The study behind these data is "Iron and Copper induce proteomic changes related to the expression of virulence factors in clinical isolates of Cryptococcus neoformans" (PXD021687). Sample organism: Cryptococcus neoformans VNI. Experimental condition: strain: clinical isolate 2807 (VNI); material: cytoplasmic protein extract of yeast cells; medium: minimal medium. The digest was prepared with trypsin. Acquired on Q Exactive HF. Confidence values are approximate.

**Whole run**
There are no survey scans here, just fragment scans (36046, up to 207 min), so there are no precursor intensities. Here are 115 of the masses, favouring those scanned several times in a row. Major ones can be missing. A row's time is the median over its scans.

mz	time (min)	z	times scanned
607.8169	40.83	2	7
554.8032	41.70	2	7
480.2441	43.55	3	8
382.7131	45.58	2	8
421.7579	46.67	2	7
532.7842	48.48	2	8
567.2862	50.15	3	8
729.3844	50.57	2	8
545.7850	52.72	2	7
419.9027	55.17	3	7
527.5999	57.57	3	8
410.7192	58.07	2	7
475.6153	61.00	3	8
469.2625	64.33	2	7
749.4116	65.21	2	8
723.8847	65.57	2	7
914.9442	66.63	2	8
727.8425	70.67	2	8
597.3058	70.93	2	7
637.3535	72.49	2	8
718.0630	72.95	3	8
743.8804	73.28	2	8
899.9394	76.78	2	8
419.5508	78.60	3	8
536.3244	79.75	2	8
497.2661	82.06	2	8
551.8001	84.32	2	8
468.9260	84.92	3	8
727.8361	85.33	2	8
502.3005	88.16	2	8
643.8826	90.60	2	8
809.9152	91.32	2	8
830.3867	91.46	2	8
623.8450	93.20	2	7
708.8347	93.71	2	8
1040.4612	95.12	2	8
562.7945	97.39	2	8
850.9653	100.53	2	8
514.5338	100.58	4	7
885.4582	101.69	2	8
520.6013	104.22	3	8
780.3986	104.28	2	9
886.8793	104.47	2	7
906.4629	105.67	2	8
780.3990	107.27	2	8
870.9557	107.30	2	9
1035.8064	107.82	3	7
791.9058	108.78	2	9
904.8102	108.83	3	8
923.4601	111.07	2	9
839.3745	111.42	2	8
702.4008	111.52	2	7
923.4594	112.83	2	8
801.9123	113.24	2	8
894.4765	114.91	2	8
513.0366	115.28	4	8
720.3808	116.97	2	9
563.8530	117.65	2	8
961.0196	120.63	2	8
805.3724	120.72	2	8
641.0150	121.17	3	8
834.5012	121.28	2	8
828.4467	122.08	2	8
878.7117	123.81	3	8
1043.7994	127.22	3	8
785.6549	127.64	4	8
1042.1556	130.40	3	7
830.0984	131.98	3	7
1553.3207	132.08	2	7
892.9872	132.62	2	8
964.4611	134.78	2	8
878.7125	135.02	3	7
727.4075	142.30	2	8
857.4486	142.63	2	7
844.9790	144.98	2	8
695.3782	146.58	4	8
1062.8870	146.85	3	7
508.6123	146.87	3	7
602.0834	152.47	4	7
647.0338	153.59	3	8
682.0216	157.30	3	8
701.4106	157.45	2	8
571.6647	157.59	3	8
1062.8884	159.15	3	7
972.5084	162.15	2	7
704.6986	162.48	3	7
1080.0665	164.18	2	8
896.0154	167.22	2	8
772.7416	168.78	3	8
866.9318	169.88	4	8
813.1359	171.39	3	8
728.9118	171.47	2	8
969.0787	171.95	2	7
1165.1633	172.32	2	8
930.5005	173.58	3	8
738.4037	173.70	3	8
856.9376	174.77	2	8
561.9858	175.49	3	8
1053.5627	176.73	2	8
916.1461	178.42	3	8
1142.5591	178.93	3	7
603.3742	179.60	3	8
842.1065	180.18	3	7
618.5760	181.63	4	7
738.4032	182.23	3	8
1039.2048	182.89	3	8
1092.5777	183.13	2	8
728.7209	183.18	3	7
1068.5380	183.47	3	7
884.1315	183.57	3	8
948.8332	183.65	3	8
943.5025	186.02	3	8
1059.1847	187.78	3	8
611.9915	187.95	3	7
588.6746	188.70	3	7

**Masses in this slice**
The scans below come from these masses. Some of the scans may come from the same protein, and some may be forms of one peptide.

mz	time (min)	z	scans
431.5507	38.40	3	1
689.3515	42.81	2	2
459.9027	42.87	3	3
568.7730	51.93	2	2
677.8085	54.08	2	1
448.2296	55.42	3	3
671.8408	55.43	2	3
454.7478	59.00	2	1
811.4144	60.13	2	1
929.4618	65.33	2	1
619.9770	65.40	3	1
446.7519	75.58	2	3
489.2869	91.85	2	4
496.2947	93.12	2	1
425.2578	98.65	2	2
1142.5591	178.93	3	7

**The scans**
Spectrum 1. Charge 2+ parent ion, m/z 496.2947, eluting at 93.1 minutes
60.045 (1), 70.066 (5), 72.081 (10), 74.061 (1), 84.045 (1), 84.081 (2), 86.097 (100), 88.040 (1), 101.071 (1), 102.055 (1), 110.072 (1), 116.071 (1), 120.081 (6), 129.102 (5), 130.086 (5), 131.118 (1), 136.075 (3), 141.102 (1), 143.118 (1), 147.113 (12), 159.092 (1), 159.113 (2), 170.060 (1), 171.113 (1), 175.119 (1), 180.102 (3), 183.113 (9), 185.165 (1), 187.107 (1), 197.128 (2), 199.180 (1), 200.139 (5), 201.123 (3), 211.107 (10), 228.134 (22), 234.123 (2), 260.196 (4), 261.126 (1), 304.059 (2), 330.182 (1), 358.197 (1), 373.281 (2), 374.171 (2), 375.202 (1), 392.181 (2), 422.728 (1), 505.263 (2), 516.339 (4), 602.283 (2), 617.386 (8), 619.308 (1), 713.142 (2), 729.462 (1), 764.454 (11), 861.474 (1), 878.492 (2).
Top candidate: LNFTE[Methyl]LIK (probable)
Source protein: glutamine--fructose-6-phosphate transaminase (isomerizing) (CNAG_01164, J9VNJ0)
Matched peaks: 74.06: imm. T; 84.08: imm. K-NH3; 86.10: imm. L/I; 120.08: imm. F; 129.10: y1-H2O; 130.09: y1-NH3; 147.11: y1; 200.14: a2; 211.11: b2-NH3; 228.13: b2; 260.20: y2; 358.20: internal-TE[Methyl]L; 373.28: y3; 374.17: internal-FTE[Methyl]-H2O; 375.20: b3; 392.18: internal-FTE[Methyl]; 505.26: internal-FTE[Methyl]L; 516.34: y4; 602.28: b5-NH3; 617.39: y5; 619.31: b5; 764.45: y6; 861.47: y7-NH3; 878.49: y7

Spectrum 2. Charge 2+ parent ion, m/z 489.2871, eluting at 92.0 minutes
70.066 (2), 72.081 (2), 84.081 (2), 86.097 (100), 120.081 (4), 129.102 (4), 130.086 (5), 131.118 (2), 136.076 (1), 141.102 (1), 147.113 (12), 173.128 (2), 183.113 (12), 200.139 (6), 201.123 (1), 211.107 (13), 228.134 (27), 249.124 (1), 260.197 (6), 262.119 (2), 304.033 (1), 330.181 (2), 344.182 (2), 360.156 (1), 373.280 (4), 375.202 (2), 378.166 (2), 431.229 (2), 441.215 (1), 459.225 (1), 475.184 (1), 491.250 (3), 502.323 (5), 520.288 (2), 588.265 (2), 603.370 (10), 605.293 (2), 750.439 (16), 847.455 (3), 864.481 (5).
Compared with scan 1, this peptide measures about 14.02 Da lighter. Recurring here: that scan's b2, b3, y1, y2 and y3. Moved by the same mass: scan 1's b5 to 605.29, y4 to 502.32, y5 to 603.37, y6 to 750.44, y7 to 864.48.
Top candidate: LNFTELIK (confident)
Source protein: glutamine--fructose-6-phosphate transaminase (isomerizing) (CNAG_01164, J9VNJ0)
Matched peaks: 84.08: imm. K-NH3; 86.10: imm. L/I; 120.08: imm. F; 129.10: y1-H2O; 130.09: y1-NH3; 147.11: y1; 200.14: a2; 211.11: b2-NH3; 228.13: b2; 249.12: internal-FT; 260.20: y2; 262.12: internal-NF; 344.18: internal-TEL; 360.16: internal-FTE-H2O; 373.28: y3; 375.20: b3; 378.17: internal-FTE; 459.23: b4-NH3; 491.25: internal-FTEL; 502.32: y4; 588.27: b5-NH3; 603.37: y5; 605.29: b5; 750.44: y6; 847.46: y7-NH3; 864.48: y7

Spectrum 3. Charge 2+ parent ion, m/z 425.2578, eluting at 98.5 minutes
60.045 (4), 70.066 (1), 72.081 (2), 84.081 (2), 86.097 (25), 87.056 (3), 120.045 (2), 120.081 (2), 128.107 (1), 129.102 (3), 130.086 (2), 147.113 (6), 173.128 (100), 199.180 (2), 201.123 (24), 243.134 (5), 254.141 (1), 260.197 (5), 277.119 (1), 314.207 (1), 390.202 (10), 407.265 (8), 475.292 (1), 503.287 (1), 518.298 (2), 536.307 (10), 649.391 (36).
Top candidate: SLLEFLK (confident)
Source protein: Uncharacterized protein (CNAG_03959, J9VLL1)
Matched peaks: 60.05: a1; 84.08: imm. K-NH3; 86.10: imm. L/I; 120.08: imm. F; 129.10: y1-H2O; 130.09: y1-NH3; 147.11: y1; 173.13: a2; 201.12: b2; 243.13: internal-LE; 260.20: y2; 277.12: internal-EF; 314.21: b3; 390.20: internal-LEF; 407.27: y3; 503.29: internal-LLEF; 518.30: y4-H2O; 536.31: y4; 649.39: y5

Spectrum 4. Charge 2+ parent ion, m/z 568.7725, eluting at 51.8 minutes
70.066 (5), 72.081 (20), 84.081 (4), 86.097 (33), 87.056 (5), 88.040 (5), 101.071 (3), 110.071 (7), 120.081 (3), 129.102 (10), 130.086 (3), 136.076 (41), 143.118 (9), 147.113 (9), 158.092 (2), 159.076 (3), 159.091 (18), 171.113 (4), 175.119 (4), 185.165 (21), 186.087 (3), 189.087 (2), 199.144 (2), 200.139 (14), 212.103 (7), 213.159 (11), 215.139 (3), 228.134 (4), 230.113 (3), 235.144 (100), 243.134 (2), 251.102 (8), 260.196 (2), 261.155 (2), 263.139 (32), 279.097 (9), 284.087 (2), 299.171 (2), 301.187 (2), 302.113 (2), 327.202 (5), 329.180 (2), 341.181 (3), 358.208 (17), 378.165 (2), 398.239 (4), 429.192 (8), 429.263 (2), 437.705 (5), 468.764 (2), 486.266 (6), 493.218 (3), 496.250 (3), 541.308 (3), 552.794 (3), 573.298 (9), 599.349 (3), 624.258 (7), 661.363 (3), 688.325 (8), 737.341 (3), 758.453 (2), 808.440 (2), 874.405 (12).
Top candidate: YVWDSQPNK (confident)
Source protein: glutamine--fructose-6-phosphate transaminase (isomerizing) (CNAG_01164, J9VNJ0)
Matched peaks: 70.07: imm. P; 72.08: imm. V; 84.08: imm. K-NH3; 87.06: imm. N; 88.04: imm. D; 101.07: imm. Q; 129.10: y1-H2O; 130.09: y1-NH3; 136.08: imm. Y; 147.11: y1; 159.09: imm. W; 212.10: internal-PN; 235.14: a2; 261.16: y2; 263.14: b2; 302.11: internal-WD; 341.18: y3-NH3; 358.21: y3; 429.19: y7-NH3++; 437.71: y7++; 486.27: y4; 573.30: y5; 688.33: y6; 874.41: y7
Further peaks fit a co-eluting peptide: LVNALMM[Oxidation]NGR (2+, m/z 567.79): 175.12: y1; 213.16: b2; 327.20: b3; 398.24: b4; 493.22: y4; 624.26: y5; 737.34: y6

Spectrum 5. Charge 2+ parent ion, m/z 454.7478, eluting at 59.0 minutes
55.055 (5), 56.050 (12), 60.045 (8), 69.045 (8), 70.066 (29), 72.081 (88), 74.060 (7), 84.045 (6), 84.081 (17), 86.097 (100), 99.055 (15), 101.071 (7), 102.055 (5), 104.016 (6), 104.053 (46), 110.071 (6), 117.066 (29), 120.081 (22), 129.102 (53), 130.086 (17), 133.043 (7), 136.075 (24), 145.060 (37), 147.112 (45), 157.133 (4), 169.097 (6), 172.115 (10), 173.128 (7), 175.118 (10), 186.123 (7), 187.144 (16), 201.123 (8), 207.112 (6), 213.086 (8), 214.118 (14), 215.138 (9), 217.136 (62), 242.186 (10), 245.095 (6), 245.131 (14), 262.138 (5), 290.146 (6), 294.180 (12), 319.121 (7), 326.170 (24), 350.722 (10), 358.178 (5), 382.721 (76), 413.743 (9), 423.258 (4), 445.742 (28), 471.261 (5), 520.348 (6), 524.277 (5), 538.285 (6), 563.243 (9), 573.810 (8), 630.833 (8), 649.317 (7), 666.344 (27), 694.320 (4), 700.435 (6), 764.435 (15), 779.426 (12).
Top candidate: GSPM[Oxidation]ILFK (probable)
Source protein: glutamine--fructose-6-phosphate transaminase (isomerizing) (CNAG_01164, J9VNJ0)
Matched peaks: 60.05: imm. S; 70.07: imm. P; 84.08: imm. K-NH3; 86.10: imm. L/I; 104.05: imm. M; 117.07: a2; 120.08: imm. F; 129.10: y1-H2O; 130.09: y1-NH3; 145.06: b2; 147.11: y1; 214.12: a3; 245.10: internal-PM[Oxidation]; 294.18: y2; 350.72: y6-CH4SO++; 358.18: internal-PM[Oxidation]I; 382.72: y6++; 445.74: prec-H2O++; 471.26: internal-PM[Oxidation]IL; 520.35: y4; 700.44: y6-CH4SO; 764.44: y6
Further peaks fit a co-eluting peptide: MLQDYIK (2+, m/z 455.74): 245.13: b2; 423.26: y3; 538.29: y4; 666.34: y5; 779.43: y6

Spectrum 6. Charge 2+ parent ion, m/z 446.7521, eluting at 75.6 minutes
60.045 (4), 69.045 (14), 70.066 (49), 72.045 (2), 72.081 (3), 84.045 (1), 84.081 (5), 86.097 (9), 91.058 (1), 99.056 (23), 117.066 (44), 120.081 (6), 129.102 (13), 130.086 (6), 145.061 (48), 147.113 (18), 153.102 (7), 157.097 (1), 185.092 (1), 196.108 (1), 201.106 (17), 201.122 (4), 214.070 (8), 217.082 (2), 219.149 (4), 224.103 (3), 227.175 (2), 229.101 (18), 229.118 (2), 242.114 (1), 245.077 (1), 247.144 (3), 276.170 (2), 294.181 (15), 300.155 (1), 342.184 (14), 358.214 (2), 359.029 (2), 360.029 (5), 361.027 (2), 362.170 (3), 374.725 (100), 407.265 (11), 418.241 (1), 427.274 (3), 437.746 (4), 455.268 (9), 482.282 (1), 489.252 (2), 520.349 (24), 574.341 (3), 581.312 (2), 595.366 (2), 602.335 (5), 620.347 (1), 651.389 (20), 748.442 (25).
Compared with scan 5, this peptide measures about 15.99 Da lighter. Shared peaks include that scan's b2, y1, y2 and y4. Moved by the same mass, divided by the ion's charge: scan 5's y6 to 748.44, y6++ to 374.73.
Top candidate: GSPMILFK (confident)
Source protein: glutamine--fructose-6-phosphate transaminase (isomerizing) (CNAG_01164, J9VNJ0)
Matched peaks: 60.05: imm. S; 70.07: imm. P; 84.08: imm. K-NH3; 86.10: imm. L/I; 117.07: a2; 120.08: imm. F; 129.10: y1-H2O; 130.09: y1-NH3; 145.06: b2; 147.11: y1; 157.10: internal-SP-CO; 185.09: internal-SP; 201.11: internal-PM-CO; 224.10: b3-H2O; 227.18: internal-IL; 229.10: internal-PM; 242.11: b3; 276.17: y2-H2O; 294.18: y2; 342.18: internal-PMI; 358.21: internal-MIL; 374.73: y6++; 407.27: y3; 418.24: y7++; 437.75: prec-H2O++; 455.27: internal-PMIL; 520.35: y4; 581.31: b6-H2O; 602.34: internal-PMILF; 651.39: y5; 748.44: y6

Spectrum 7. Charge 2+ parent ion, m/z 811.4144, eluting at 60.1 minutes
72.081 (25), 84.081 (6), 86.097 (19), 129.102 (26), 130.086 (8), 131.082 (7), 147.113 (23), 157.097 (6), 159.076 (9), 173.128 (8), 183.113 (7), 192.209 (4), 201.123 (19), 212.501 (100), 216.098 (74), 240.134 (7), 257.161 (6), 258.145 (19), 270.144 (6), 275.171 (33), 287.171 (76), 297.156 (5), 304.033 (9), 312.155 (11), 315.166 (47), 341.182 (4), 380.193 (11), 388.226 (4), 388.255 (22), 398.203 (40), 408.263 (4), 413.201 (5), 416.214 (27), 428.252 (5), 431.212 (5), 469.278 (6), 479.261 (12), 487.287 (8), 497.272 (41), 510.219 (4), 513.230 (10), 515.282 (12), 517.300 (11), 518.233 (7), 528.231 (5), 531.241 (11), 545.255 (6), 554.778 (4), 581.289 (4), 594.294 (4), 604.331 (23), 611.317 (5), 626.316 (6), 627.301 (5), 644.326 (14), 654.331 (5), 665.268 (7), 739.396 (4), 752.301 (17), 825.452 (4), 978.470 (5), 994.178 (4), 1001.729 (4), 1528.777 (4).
Top candidate: SAGVTVNQNFSEIQK (confident)
Source protein: Uncharacterized protein (CNAG_03959, J9VLL1)
Matched peaks: 72.08: imm. V; 84.08: imm. K-NH3; 86.10: imm. L/I; 129.10: y1-H2O; 130.09: y1-NH3; 131.08: a2; 147.11: y1; 157.10: internal-GV; 159.08: b2; 173.13: internal-VT-CO; 183.11: internal-VT-H2O; 201.12: internal-VT; 216.10: b3; 257.16: y2-H2O; 258.15: y2-NH3; 275.17: y2; 287.17: a4; 297.16: b4-H2O; 315.17: b4; 388.26: y3; 398.20: b5-H2O; 416.21: b5; 487.29: a6; 497.27: b6-H2O; 515.28: b6; 517.30: y4; 604.33: y5; 611.32: b7-H2O; 654.33: y11++

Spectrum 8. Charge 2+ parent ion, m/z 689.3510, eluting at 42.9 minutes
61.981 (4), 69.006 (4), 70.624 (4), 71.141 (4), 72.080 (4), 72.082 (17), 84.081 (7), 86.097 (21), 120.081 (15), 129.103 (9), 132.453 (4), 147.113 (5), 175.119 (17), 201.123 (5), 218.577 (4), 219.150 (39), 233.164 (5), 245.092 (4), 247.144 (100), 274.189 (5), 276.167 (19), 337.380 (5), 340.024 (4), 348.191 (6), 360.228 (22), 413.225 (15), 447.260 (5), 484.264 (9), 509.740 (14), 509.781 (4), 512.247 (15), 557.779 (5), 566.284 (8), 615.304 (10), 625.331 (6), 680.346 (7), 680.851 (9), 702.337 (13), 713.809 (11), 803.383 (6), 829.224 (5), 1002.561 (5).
Top candidate: VFLSQTSMAHTR (confident)
Source protein: glutamine--fructose-6-phosphate transaminase (isomerizing) (CNAG_01164, J9VNJ0)
Matched peaks: 72.08: imm. V; 86.10: imm. L/I; 120.08: imm. F; 175.12: y1; 201.12: internal-LS; 219.15: a2; 247.14: b2; 276.17: y2; 348.19: internal-FLS; 360.23: b3; 413.23: y3; 447.26: b4; 484.26: y4; 509.74: y9++; 566.28: y10++; 615.30: y5; 680.35: prec-H2O++; 680.85: prec-H2O++ isotope; 702.34: y6; 803.38: y7

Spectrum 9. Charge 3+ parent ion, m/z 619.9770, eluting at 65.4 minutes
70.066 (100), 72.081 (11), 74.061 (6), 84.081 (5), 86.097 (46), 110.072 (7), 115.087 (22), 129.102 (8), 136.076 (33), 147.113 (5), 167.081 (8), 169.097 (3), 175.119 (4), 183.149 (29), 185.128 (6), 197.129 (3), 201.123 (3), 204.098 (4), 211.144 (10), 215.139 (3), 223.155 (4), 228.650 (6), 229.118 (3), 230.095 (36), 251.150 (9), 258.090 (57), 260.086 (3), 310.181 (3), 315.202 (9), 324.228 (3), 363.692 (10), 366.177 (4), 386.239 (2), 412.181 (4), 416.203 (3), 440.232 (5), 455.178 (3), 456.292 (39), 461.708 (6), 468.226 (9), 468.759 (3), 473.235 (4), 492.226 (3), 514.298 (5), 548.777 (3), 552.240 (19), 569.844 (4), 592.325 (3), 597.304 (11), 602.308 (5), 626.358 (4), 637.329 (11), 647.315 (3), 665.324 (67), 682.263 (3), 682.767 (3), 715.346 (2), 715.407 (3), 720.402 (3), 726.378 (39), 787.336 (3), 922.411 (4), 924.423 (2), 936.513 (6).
Top candidate: HIDEGIPC[Carbamidomethyl]PLPDQAPAK (confident)
Source protein: glutamine--fructose-6-phosphate transaminase (isomerizing) (CNAG_01164, J9VNJ0)
Matched peaks: 70.07: imm. P; 74.06: y1++; 84.08: imm. K-NH3; 86.10: imm. L/I; 110.07: imm. H; 129.10: y1-H2O; 147.11: y1; 169.10: internal-AP; 183.15: internal-IP-CO; 201.12: y2-NH3; 211.14: internal-IP; 223.16: a2; 229.12: internal-ID; 230.10: internal-PC[Carbamidomethyl]-CO; 251.15: b2; 258.09: internal-PC[Carbamidomethyl]; 315.20: y3; 363.69: y7++; 366.18: b3; 386.24: y4; 412.18: internal-PDQA; 461.71: b8++; 468.23: internal-IPC[Carbamidomethyl]P; 468.76: y9++; 514.30: y5; 548.78: y10++; 552.24: b5; 597.30: y11++; 637.33: a6; 647.32: b6-H2O; 665.32: b6; 726.38: y7; 922.41: b8; 936.51: y9

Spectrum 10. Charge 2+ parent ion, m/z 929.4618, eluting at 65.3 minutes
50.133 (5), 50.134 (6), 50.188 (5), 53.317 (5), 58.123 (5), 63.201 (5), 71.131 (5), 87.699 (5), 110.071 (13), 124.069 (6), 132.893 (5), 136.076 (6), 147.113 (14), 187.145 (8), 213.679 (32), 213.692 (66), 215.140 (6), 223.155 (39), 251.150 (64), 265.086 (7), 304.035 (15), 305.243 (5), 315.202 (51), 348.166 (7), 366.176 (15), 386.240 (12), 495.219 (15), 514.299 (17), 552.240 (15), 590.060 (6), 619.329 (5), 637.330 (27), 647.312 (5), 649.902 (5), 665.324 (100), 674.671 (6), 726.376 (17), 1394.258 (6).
The same neutral mass as scan 9, at another charge and at about the same time. Recurring here: that scan's b3, b5, b6, y1, y3, y4, y5 and y7.
Top candidate: HIDEGIPC[Carbamidomethyl]PLPDQAPAK (confident)
Source protein: glutamine--fructose-6-phosphate transaminase (isomerizing) (CNAG_01164, J9VNJ0)
Matched peaks: 110.07: imm. H; 147.11: y1; 223.16: a2; 251.15: b2; 315.20: y3; 348.17: b3-H2O; 366.18: b3; 386.24: y4; 495.22: b4; 514.30: y5; 552.24: b5; 637.33: a6; 647.31: b6-H2O; 665.32: b6; 726.38: y7

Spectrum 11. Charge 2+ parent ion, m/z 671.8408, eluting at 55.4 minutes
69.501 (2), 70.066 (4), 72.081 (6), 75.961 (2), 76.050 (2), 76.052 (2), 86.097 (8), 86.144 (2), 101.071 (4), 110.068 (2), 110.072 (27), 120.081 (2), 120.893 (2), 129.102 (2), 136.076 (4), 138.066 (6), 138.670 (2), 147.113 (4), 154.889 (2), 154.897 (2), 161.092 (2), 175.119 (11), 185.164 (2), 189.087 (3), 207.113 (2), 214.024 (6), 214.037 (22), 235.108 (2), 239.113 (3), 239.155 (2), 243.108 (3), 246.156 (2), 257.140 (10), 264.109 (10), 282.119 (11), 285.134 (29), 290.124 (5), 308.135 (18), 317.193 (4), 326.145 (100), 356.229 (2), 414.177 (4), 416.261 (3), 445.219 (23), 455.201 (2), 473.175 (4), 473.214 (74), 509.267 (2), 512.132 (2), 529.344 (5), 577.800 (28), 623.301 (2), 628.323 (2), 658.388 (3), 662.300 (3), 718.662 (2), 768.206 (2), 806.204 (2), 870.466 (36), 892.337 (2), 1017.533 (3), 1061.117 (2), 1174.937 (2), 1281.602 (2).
Top candidate: STHFPDEIVAAR (confident)
Source protein: glutamine--fructose-6-phosphate transaminase (isomerizing) (CNAG_01164, J9VNJ0)
Matched peaks: 70.07: imm. P; 72.08: imm. V; 86.10: imm. L/I; 110.07: imm. H; 120.08: imm. F; 161.09: a2; 175.12: y1; 189.09: b2; 239.11: internal-TH; 246.16: y2; 257.14: internal-HF-CO; 285.13: internal-HF; 308.14: b3-H2O; 317.19: y3; 326.15: b3; 416.26: y4; 445.22: a4; 455.20: b4-H2O; 473.21: b4; 509.27: y9++; 529.34: y5; 577.80: y10++; 628.32: y11++; 658.39: y6; 870.47: y8; 1017.53: y9

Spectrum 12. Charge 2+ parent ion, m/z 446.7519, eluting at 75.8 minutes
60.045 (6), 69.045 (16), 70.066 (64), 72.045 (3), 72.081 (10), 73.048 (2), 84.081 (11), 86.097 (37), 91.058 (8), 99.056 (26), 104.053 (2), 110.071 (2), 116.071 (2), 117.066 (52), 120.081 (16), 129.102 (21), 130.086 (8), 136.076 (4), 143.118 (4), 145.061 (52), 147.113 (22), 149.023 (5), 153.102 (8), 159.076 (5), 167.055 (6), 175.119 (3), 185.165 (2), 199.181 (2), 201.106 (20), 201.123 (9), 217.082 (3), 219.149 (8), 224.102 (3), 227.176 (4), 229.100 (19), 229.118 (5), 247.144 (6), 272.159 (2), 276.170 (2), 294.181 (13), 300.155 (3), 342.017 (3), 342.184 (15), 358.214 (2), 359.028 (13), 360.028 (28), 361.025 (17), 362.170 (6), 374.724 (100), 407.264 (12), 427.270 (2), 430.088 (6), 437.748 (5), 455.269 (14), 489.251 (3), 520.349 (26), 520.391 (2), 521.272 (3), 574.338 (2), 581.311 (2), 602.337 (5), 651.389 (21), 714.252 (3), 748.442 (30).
Same precursor as scan 6 and at about the same time. The peaks in common include that scan's b2, y1, y2, y3, y4, y5, y6 and y6++.
Top candidate: GSPMILFK (confident)
Source protein: glutamine--fructose-6-phosphate transaminase (isomerizing) (CNAG_01164, J9VNJ0)
Matched peaks: 60.05: imm. S; 70.07: imm. P; 84.08: imm. K-NH3; 86.10: imm. L/I; 104.05: imm. M; 117.07: a2; 120.08: imm. F; 129.10: y1-H2O; 130.09: y1-NH3; 145.06: b2; 147.11: y1; 199.18: internal-IL-CO; 201.11: internal-PM-CO; 224.10: b3-H2O; 227.18: internal-IL; 229.10: internal-PM; 276.17: y2-H2O; 294.18: y2; 342.18: internal-PMI; 358.21: internal-MIL; 374.72: y6++; 407.26: y3; 437.75: prec-H2O++; 455.27: internal-PMIL; 520.35: y4; 581.31: b6-H2O; 602.34: internal-PMILF; 651.39: y5; 748.44: y6

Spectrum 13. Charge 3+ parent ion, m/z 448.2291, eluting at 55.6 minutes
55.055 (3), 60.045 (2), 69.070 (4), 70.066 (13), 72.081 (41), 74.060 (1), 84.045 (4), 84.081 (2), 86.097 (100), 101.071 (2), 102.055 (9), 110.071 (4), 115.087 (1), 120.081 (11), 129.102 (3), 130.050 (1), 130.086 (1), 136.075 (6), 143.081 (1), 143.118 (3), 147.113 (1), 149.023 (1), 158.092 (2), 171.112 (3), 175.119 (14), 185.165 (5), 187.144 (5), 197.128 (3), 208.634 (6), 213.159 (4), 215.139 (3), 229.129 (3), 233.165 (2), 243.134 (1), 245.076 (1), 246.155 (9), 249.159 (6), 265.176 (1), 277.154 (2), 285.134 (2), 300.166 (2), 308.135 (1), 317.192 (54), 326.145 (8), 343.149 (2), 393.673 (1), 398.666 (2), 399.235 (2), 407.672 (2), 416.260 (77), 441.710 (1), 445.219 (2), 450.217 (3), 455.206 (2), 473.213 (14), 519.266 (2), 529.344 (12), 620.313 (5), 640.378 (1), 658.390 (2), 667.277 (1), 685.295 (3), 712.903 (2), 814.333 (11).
The same neutral mass as scan 11, in a different charge state and at about the same time. The peaks in common include scan 11's b3, b4, y1, y2, y3, y4, y5 and y6.
Top candidate: STHFPDEIVAAR (confident)
Source protein: glutamine--fructose-6-phosphate transaminase (isomerizing) (CNAG_01164, J9VNJ0)
Matched peaks: 60.05: a1; 70.07: imm. P; 72.08: imm. V; 74.06: imm. T; 84.05: imm. E-H2O; 86.10: imm. L/I; 102.06: imm. E; 110.07: imm. H; 115.09: internal-AA-CO; 120.08: imm. F; 143.08: internal-AA; 143.12: internal-VA-CO; 158.09: y1-NH3; 171.11: internal-VA; 175.12: y1; 185.17: internal-IV-CO; 208.63: y4++; 213.16: internal-IV; 215.14: internal-EI-CO; 229.13: y2-NH3; 243.13: internal-EI; 245.08: internal-DE; 246.16: y2; 265.18: y5++; 285.13: internal-HF; 300.17: y3-NH3; 308.14: b3-H2O; 317.19: y3; 326.15: b3; 343.15: b6++; 398.67: b7-H2O++; 399.24: y4-NH3; 407.67: b7++; 416.26: y4; 445.22: a4; 455.21: b4-H2O; 473.21: b4; 529.34: y5; 640.38: y6-H2O; 658.39: y6; 667.28: b6-H2O; 685.30: b6; 814.33: b7

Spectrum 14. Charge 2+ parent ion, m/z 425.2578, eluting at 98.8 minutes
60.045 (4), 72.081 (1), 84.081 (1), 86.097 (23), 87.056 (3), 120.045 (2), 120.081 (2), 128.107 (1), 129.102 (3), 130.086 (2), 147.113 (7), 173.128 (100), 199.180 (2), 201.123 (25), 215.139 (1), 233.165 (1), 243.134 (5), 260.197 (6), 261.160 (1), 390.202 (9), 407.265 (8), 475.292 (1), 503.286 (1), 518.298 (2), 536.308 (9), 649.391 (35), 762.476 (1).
Same precursor as scan 3 and at about the same time. The peaks in common include that scan's b2, y1, y2, y3, y4 and y5.
Top candidate: SLLEFLK (confident)
Source protein: Uncharacterized protein (CNAG_03959, J9VLL1)
Matched peaks: 60.05: a1; 84.08: imm. K-NH3; 86.10: imm. L/I; 120.08: imm. F; 129.10: y1-H2O; 130.09: y1-NH3; 147.11: y1; 173.13: a2; 201.12: b2; 215.14: internal-LE-CO; 233.17: internal-FL-CO; 243.13: internal-LE; 260.20: y2; 261.16: internal-FL; 390.20: internal-LEF; 407.27: y3; 503.29: internal-LLEF; 518.30: y4-H2O; 536.31: y4; 649.39: y5; 762.48: y6

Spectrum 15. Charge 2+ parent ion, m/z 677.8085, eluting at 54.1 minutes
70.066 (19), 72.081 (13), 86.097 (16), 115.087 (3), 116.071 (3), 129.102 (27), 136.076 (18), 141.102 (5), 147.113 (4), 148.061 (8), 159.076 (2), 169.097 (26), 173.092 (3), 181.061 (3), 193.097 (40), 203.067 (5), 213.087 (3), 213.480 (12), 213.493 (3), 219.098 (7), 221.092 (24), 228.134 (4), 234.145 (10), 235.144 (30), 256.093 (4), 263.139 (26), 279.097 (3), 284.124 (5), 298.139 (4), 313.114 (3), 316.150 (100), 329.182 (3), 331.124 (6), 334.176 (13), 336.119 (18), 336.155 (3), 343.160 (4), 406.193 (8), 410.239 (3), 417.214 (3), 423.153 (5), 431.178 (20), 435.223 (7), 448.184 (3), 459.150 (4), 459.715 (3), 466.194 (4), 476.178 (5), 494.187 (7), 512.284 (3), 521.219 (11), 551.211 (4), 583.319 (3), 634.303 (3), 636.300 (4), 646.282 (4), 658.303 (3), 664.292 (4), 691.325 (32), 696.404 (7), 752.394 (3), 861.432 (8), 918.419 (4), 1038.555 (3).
Top candidate: GYDSAGIGIDGDSK (confident)
Source protein: glutamine--fructose-6-phosphate transaminase (isomerizing) (CNAG_01164, J9VNJ0)
Matched peaks: 86.10: imm. L/I; 129.10: y1-H2O; 136.08: imm. Y; 147.11: y1; 193.10: a2; 221.09: b2; 228.13: internal-GIG; 234.15: y2; 329.18: internal-SAGI; 331.12: internal-DSAG; 336.12: b3; 343.16: internal-GIDG; 406.19: y4; 423.15: b4; 466.19: a5; 476.18: b5-H2O; 494.19: b5; 521.22: y5; 551.21: b6; 634.30: y6; 636.30: a7; 646.28: b7-H2O; 664.29: b7; 691.33: y7; 861.43: y9

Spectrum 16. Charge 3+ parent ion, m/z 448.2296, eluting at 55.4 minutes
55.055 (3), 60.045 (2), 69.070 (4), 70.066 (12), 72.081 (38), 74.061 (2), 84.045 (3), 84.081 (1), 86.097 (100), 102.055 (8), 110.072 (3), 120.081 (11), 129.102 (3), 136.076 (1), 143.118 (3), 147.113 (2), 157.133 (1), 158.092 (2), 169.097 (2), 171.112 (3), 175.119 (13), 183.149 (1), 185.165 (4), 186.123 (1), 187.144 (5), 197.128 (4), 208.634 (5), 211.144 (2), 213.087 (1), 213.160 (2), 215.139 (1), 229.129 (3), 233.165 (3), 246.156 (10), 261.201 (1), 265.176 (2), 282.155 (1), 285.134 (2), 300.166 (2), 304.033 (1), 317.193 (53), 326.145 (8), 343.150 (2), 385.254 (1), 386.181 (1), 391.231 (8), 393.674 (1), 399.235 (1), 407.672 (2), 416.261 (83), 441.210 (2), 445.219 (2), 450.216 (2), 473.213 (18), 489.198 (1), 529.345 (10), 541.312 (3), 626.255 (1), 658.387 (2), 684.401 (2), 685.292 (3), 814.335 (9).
Same neutral mass as scan 11, in a different charge state and at about the same time. Shared peaks include that scan's b3, b4, y1, y2, y3, y4, y5 and y6.
Top candidate: STHFPDEIVAAR (confident)
Source protein: glutamine--fructose-6-phosphate transaminase (isomerizing) (CNAG_01164, J9VNJ0)
Matched peaks: 60.05: a1; 70.07: imm. P; 72.08: imm. V; 74.06: imm. T; 84.05: imm. E-H2O; 86.10: imm. L/I; 102.06: imm. E; 110.07: imm. H; 120.08: imm. F; 143.12: internal-VA-CO; 158.09: y1-NH3; 171.11: internal-VA; 175.12: y1; 185.17: internal-IV-CO; 208.63: y4++; 213.09: internal-PD; 213.16: internal-IV; 229.13: y2-NH3; 246.16: y2; 265.18: y5++; 285.13: internal-HF; 300.17: y3-NH3; 317.19: y3; 326.15: b3; 343.15: b6++; 386.18: internal-THF; 399.24: y4-NH3; 407.67: b7++; 416.26: y4; 445.22: a4; 473.21: b4; 489.20: internal-FPDE; 529.35: y5; 658.39: y6; 685.29: b6; 814.34: b7

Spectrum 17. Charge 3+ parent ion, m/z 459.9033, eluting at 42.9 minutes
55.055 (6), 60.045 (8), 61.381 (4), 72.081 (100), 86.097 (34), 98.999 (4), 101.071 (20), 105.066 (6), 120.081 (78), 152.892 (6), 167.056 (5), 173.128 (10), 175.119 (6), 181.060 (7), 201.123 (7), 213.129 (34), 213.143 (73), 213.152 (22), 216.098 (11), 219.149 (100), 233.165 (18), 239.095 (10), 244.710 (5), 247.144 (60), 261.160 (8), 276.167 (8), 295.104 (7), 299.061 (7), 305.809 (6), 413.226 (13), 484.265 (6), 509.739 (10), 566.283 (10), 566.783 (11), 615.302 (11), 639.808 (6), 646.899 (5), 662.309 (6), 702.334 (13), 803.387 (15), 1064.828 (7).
Same neutral mass as scan 8, at another charge and at about the same time. The peaks in common include scan 8's y2, y3, y4, y5, y6, y7, y9++ and y10++.
Top candidate: VFLSQTSMAHTR (confident)
Source protein: glutamine--fructose-6-phosphate transaminase (isomerizing) (CNAG_01164, J9VNJ0)
Matched peaks: 60.05: imm. S; 72.08: imm. V; 86.10: imm. L/I; 101.07: imm. Q; 120.08: imm. F; 173.13: internal-LS-CO; 175.12: y1; 201.12: internal-LS; 216.10: internal-SQ; 219.15: a2; 233.17: internal-FL-CO; 247.14: b2; 261.16: internal-FL; 276.17: y2; 413.23: y3; 484.27: y4; 509.74: y9++; 566.28: y10++; 566.78: y10++ isotope; 615.30: y5; 639.81: y11++; 702.33: y6; 803.39: y7

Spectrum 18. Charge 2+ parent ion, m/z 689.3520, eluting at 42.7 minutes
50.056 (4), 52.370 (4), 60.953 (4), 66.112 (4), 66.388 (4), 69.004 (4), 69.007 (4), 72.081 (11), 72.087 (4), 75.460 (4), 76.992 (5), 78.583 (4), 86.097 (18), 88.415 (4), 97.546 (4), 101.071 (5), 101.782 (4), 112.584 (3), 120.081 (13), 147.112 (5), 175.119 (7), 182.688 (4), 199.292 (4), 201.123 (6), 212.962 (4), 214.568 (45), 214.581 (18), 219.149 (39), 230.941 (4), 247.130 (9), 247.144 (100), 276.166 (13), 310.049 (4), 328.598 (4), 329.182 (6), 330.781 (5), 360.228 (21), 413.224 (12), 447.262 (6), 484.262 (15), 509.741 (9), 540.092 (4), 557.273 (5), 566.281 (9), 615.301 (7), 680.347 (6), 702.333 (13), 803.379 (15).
The same neutral mass as scan 17, in a different charge state and at about the same time. Shared peaks include scan 17's y2, y3, y4, y5, y6, y7, y9++ and y10++.
Top candidate: VFLSQTSMAHTR (confident)
Source protein: glutamine--fructose-6-phosphate transaminase (isomerizing) (CNAG_01164, J9VNJ0)
Matched peaks: 72.08: imm. V; 86.10: imm. L/I; 101.07: imm. Q; 120.08: imm. F; 175.12: y1; 201.12: internal-LS; 219.15: a2; 247.14: b2; 276.17: y2; 329.18: internal-LSQ; 360.23: b3; 413.22: y3; 447.26: b4; 484.26: y4; 509.74: y9++; 557.27: y10-H2O++; 566.28: y10++; 615.30: y5; 680.35: prec-H2O++; 702.33: y6; 803.38: y7

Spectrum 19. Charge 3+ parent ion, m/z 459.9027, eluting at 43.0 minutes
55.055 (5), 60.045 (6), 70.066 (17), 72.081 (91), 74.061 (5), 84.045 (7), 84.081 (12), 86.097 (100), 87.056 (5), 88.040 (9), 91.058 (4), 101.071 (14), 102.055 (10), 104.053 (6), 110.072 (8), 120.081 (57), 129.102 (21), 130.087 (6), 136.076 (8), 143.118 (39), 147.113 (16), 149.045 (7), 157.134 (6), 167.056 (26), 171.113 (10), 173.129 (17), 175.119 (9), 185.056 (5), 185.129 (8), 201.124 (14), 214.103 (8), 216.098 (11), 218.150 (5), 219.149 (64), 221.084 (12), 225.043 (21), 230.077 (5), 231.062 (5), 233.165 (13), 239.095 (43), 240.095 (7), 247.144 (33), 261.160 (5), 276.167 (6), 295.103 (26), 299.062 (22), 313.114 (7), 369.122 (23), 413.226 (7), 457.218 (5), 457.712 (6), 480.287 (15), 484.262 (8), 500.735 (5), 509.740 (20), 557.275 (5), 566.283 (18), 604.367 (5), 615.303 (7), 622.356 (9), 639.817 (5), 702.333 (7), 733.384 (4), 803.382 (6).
The same neutral mass as scan 8, in a different charge state and at about the same time. Shared peaks include that scan's y2, y3, y4, y5, y6, y7, y9++ and y10++.
Top candidate: VFLSQTSMAHTR (confident)
Source protein: glutamine--fructose-6-phosphate transaminase (isomerizing) (CNAG_01164, J9VNJ0)
Matched peaks: 60.05: imm. S; 72.08: imm. V; 74.06: imm. T; 84.05: imm. Q-NH3; 86.10: imm. L/I; 101.07: imm. Q; 104.05: imm. M; 110.07: imm. H; 120.08: imm. F; 173.13: internal-LS-CO; 175.12: y1; 201.12: internal-LS; 216.10: internal-SQ; 219.15: a2; 233.17: internal-FL-CO; 247.14: b2; 261.16: internal-FL; 276.17: y2; 413.23: y3; 457.22: y8-H2O++; 457.71: y8-NH3++; 484.26: y4; 500.74: y9-H2O++; 509.74: y9++; 557.28: y10-H2O++; 566.28: y10++; 615.30: y5; 639.82: y11++; 702.33: y6; 803.38: y7

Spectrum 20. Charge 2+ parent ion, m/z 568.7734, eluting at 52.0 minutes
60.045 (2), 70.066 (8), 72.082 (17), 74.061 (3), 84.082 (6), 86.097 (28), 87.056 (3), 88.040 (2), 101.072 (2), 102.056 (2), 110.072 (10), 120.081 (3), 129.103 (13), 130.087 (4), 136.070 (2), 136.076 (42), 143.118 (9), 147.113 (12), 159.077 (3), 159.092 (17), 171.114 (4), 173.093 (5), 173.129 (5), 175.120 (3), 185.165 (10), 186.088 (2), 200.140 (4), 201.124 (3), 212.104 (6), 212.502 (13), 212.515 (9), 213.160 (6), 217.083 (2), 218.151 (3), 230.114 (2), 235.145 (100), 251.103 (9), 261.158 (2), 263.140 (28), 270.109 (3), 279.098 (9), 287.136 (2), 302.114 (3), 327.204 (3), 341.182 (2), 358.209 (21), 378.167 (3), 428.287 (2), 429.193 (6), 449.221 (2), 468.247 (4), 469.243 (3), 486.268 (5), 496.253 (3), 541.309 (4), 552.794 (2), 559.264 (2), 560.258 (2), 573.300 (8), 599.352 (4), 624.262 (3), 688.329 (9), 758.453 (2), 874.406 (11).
The same precursor as scan 4 and at about the same time. The peaks in common include that scan's b2, y1, y2, y3, y4, y5, y6 and y7.
Top candidate: YVWDSQPNK (confident)
Source protein: glutamine--fructose-6-phosphate transaminase (isomerizing) (CNAG_01164, J9VNJ0)
Matched peaks: 60.05: imm. S; 70.07: imm. P; 72.08: imm. V; 84.08: imm. K-NH3; 87.06: imm. N; 88.04: imm. D; 101.07: imm. Q; 129.10: y1-H2O; 130.09: y1-NH3; 136.08: imm. Y; 147.11: y1; 159.09: imm. W; 212.10: internal-PN; 235.15: a2; 261.16: y2; 263.14: b2; 302.11: internal-WD; 341.18: y3-NH3; 358.21: y3; 429.19: y7-NH3++; 449.22: b3; 469.24: y4-NH3; 486.27: y4; 560.26: prec-NH3++; 573.30: y5; 688.33: y6; 874.41: y7

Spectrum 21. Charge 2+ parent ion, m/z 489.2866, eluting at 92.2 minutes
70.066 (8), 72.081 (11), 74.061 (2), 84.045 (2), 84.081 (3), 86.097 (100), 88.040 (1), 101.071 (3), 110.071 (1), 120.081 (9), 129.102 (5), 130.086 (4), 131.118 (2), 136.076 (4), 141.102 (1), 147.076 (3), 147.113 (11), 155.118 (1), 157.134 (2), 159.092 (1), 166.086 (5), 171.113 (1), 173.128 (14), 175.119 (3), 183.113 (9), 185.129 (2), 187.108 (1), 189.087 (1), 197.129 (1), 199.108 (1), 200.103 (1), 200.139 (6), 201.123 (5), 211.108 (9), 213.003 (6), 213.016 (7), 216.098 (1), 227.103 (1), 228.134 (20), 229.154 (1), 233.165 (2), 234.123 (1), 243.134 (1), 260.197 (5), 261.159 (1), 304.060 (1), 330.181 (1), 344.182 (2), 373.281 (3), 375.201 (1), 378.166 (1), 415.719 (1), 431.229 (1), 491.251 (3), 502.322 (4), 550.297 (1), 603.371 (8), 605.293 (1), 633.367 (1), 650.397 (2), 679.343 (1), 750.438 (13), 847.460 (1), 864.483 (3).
The same precursor as scan 2 and at about the same time. Shared peaks include scan 2's b5, y1, y2, y3, y4, y5, y6 and y7.
Top candidate: LNFTELIK (confident)
Source protein: glutamine--fructose-6-phosphate transaminase (isomerizing) (CNAG_01164, J9VNJ0)
Matched peaks: 74.06: imm. T; 84.05: imm. E-H2O; 84.08: imm. K-NH3; 86.10: imm. L/I; 120.08: imm. F; 129.10: y1-H2O; 130.09: y1-NH3; 147.11: y1; 200.14: a2; 211.11: b2-NH3; 228.13: b2; 243.13: internal-EL; 260.20: y2; 344.18: internal-TEL; 373.28: y3; 375.20: b3; 378.17: internal-FTE; 491.25: internal-FTEL; 502.32: y4; 603.37: y5; 605.29: b5; 750.44: y6; 847.46: y7-NH3; 864.48: y7

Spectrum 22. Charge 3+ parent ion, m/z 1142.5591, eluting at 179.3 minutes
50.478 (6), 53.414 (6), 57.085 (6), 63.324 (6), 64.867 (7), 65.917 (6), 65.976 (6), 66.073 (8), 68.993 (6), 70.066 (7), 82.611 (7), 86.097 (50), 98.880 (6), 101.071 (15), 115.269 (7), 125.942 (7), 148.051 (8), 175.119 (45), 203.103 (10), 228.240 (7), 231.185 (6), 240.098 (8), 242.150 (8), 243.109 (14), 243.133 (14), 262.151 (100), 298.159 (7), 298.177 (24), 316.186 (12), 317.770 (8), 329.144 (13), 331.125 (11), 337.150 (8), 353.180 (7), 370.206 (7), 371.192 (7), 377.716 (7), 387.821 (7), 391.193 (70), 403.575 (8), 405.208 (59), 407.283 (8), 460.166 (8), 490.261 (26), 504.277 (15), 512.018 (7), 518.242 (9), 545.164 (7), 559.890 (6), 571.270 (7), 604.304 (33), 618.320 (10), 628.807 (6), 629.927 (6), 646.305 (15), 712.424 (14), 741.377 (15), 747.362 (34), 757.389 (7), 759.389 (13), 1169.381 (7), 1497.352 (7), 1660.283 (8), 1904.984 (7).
Top candidate: unidentified

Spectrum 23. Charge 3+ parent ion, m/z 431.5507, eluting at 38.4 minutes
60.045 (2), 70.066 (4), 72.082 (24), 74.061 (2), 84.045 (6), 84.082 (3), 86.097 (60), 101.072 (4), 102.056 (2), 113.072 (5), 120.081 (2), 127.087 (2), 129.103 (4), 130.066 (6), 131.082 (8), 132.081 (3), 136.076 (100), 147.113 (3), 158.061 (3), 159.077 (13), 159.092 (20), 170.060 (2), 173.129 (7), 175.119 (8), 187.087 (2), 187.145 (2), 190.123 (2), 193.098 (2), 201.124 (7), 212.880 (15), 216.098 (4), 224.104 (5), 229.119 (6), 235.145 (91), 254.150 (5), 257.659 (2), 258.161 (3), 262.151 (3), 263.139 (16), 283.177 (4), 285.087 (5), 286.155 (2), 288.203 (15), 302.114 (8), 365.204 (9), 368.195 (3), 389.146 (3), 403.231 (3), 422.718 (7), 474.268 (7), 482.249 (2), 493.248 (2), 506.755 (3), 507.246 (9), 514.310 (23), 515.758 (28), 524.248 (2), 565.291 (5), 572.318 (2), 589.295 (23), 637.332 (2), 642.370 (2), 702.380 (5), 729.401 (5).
Against scan 20, this peptide measures about 156.10 Da heavier. Shared peaks include that scan's b2. Moved by the same mass: scan 20's y3 to 514.31 (y4 here), y4 to 642.37 (y5 here), y5 to 729.40 (y6 here).
Top candidate: YVWDSQPNKR (confident)
Source protein: glutamine--fructose-6-phosphate transaminase (isomerizing) (CNAG_01164, J9VNJ0)
Matched peaks: 60.05: imm. S; 70.07: imm. P; 72.08: imm. V; 84.05: imm. Q-NH3; 84.08: imm. K-NH3; 101.07: imm. Q; 136.08: imm. Y; 159.09: imm. W; 175.12: y1; 216.10: internal-SQ; 235.15: a2; 257.66: y4++; 258.16: internal-VW-CO; 263.14: b2; 286.16: internal-VW; 302.11: internal-WD; 365.20: y6++; 389.15: internal-WDS; 422.72: y7++; 506.76: y8-H2O++; 507.25: y8-NH3++; 514.31: y4; 515.76: y8++; 565.29: y9++; 642.37: y5; 729.40: y6

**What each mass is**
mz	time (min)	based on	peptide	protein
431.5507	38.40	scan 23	YVWDSQPNKR	glutamine--fructose-6-phosphate transaminase (isomerizing) (J9VNJ0)
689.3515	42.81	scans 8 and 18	VFLSQTSMAHTR	glutamine--fructose-6-phosphate transaminase (isomerizing) (J9VNJ0)
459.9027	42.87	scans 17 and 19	VFLSQTSMAHTR	glutamine--fructose-6-phosphate transaminase (isomerizing) (J9VNJ0)
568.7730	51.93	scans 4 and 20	YVWDSQPNK	glutamine--fructose-6-phosphate transaminase (isomerizing) (J9VNJ0)
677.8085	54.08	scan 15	GYDSAGIGIDGDSK	glutamine--fructose-6-phosphate transaminase (isomerizing) (J9VNJ0)
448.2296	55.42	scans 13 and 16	STHFPDEIVAAR	glutamine--fructose-6-phosphate transaminase (isomerizing) (J9VNJ0)
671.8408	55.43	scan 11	STHFPDEIVAAR	glutamine--fructose-6-phosphate transaminase (isomerizing) (J9VNJ0)
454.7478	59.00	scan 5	GSPM[Oxidation]ILFK	glutamine--fructose-6-phosphate transaminase (isomerizing) (J9VNJ0)
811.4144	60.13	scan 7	SAGVTVNQNFSEIQK	Uncharacterized protein (J9VLL1)
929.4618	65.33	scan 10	HIDEGIPC[Carbamidomethyl]PLPDQAPAK	glutamine--fructose-6-phosphate transaminase (isomerizing) (J9VNJ0)
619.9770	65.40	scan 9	HIDEGIPC[Carbamidomethyl]PLPDQAPAK	glutamine--fructose-6-phosphate transaminase (isomerizing) (J9VNJ0)
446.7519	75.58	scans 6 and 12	GSPMILFK	glutamine--fructose-6-phosphate transaminase (isomerizing) (J9VNJ0)
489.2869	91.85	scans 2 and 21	LNFTELIK	glutamine--fructose-6-phosphate transaminase (isomerizing) (J9VNJ0)
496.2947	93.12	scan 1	LNFTE[Methyl]LIK	glutamine--fructose-6-phosphate transaminase (isomerizing) (J9VNJ0)
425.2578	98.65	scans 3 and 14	SLLEFLK	Uncharacterized protein (J9VLL1)
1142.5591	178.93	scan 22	no label	-

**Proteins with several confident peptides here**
- Scans 1, 2, 4, 5, 6, 8, 9, 10, 11, 12, 13, 15, 16, 17, 18, 19, 20, 21 and 23: 8 peptides of glutamine--fructose-6-phosphate transaminase (isomerizing) (CNAG_01164, J9VNJ0). These scans cover residues 34-55, 66-82, 90-101, 164-181 and 197-208 of its 706 residues.
- Scans 3, 7 and 14: 2 peptides of Uncharacterized protein (CNAG_03959, J9VLL1). These scans cover residues 45-66 of its 213 residues.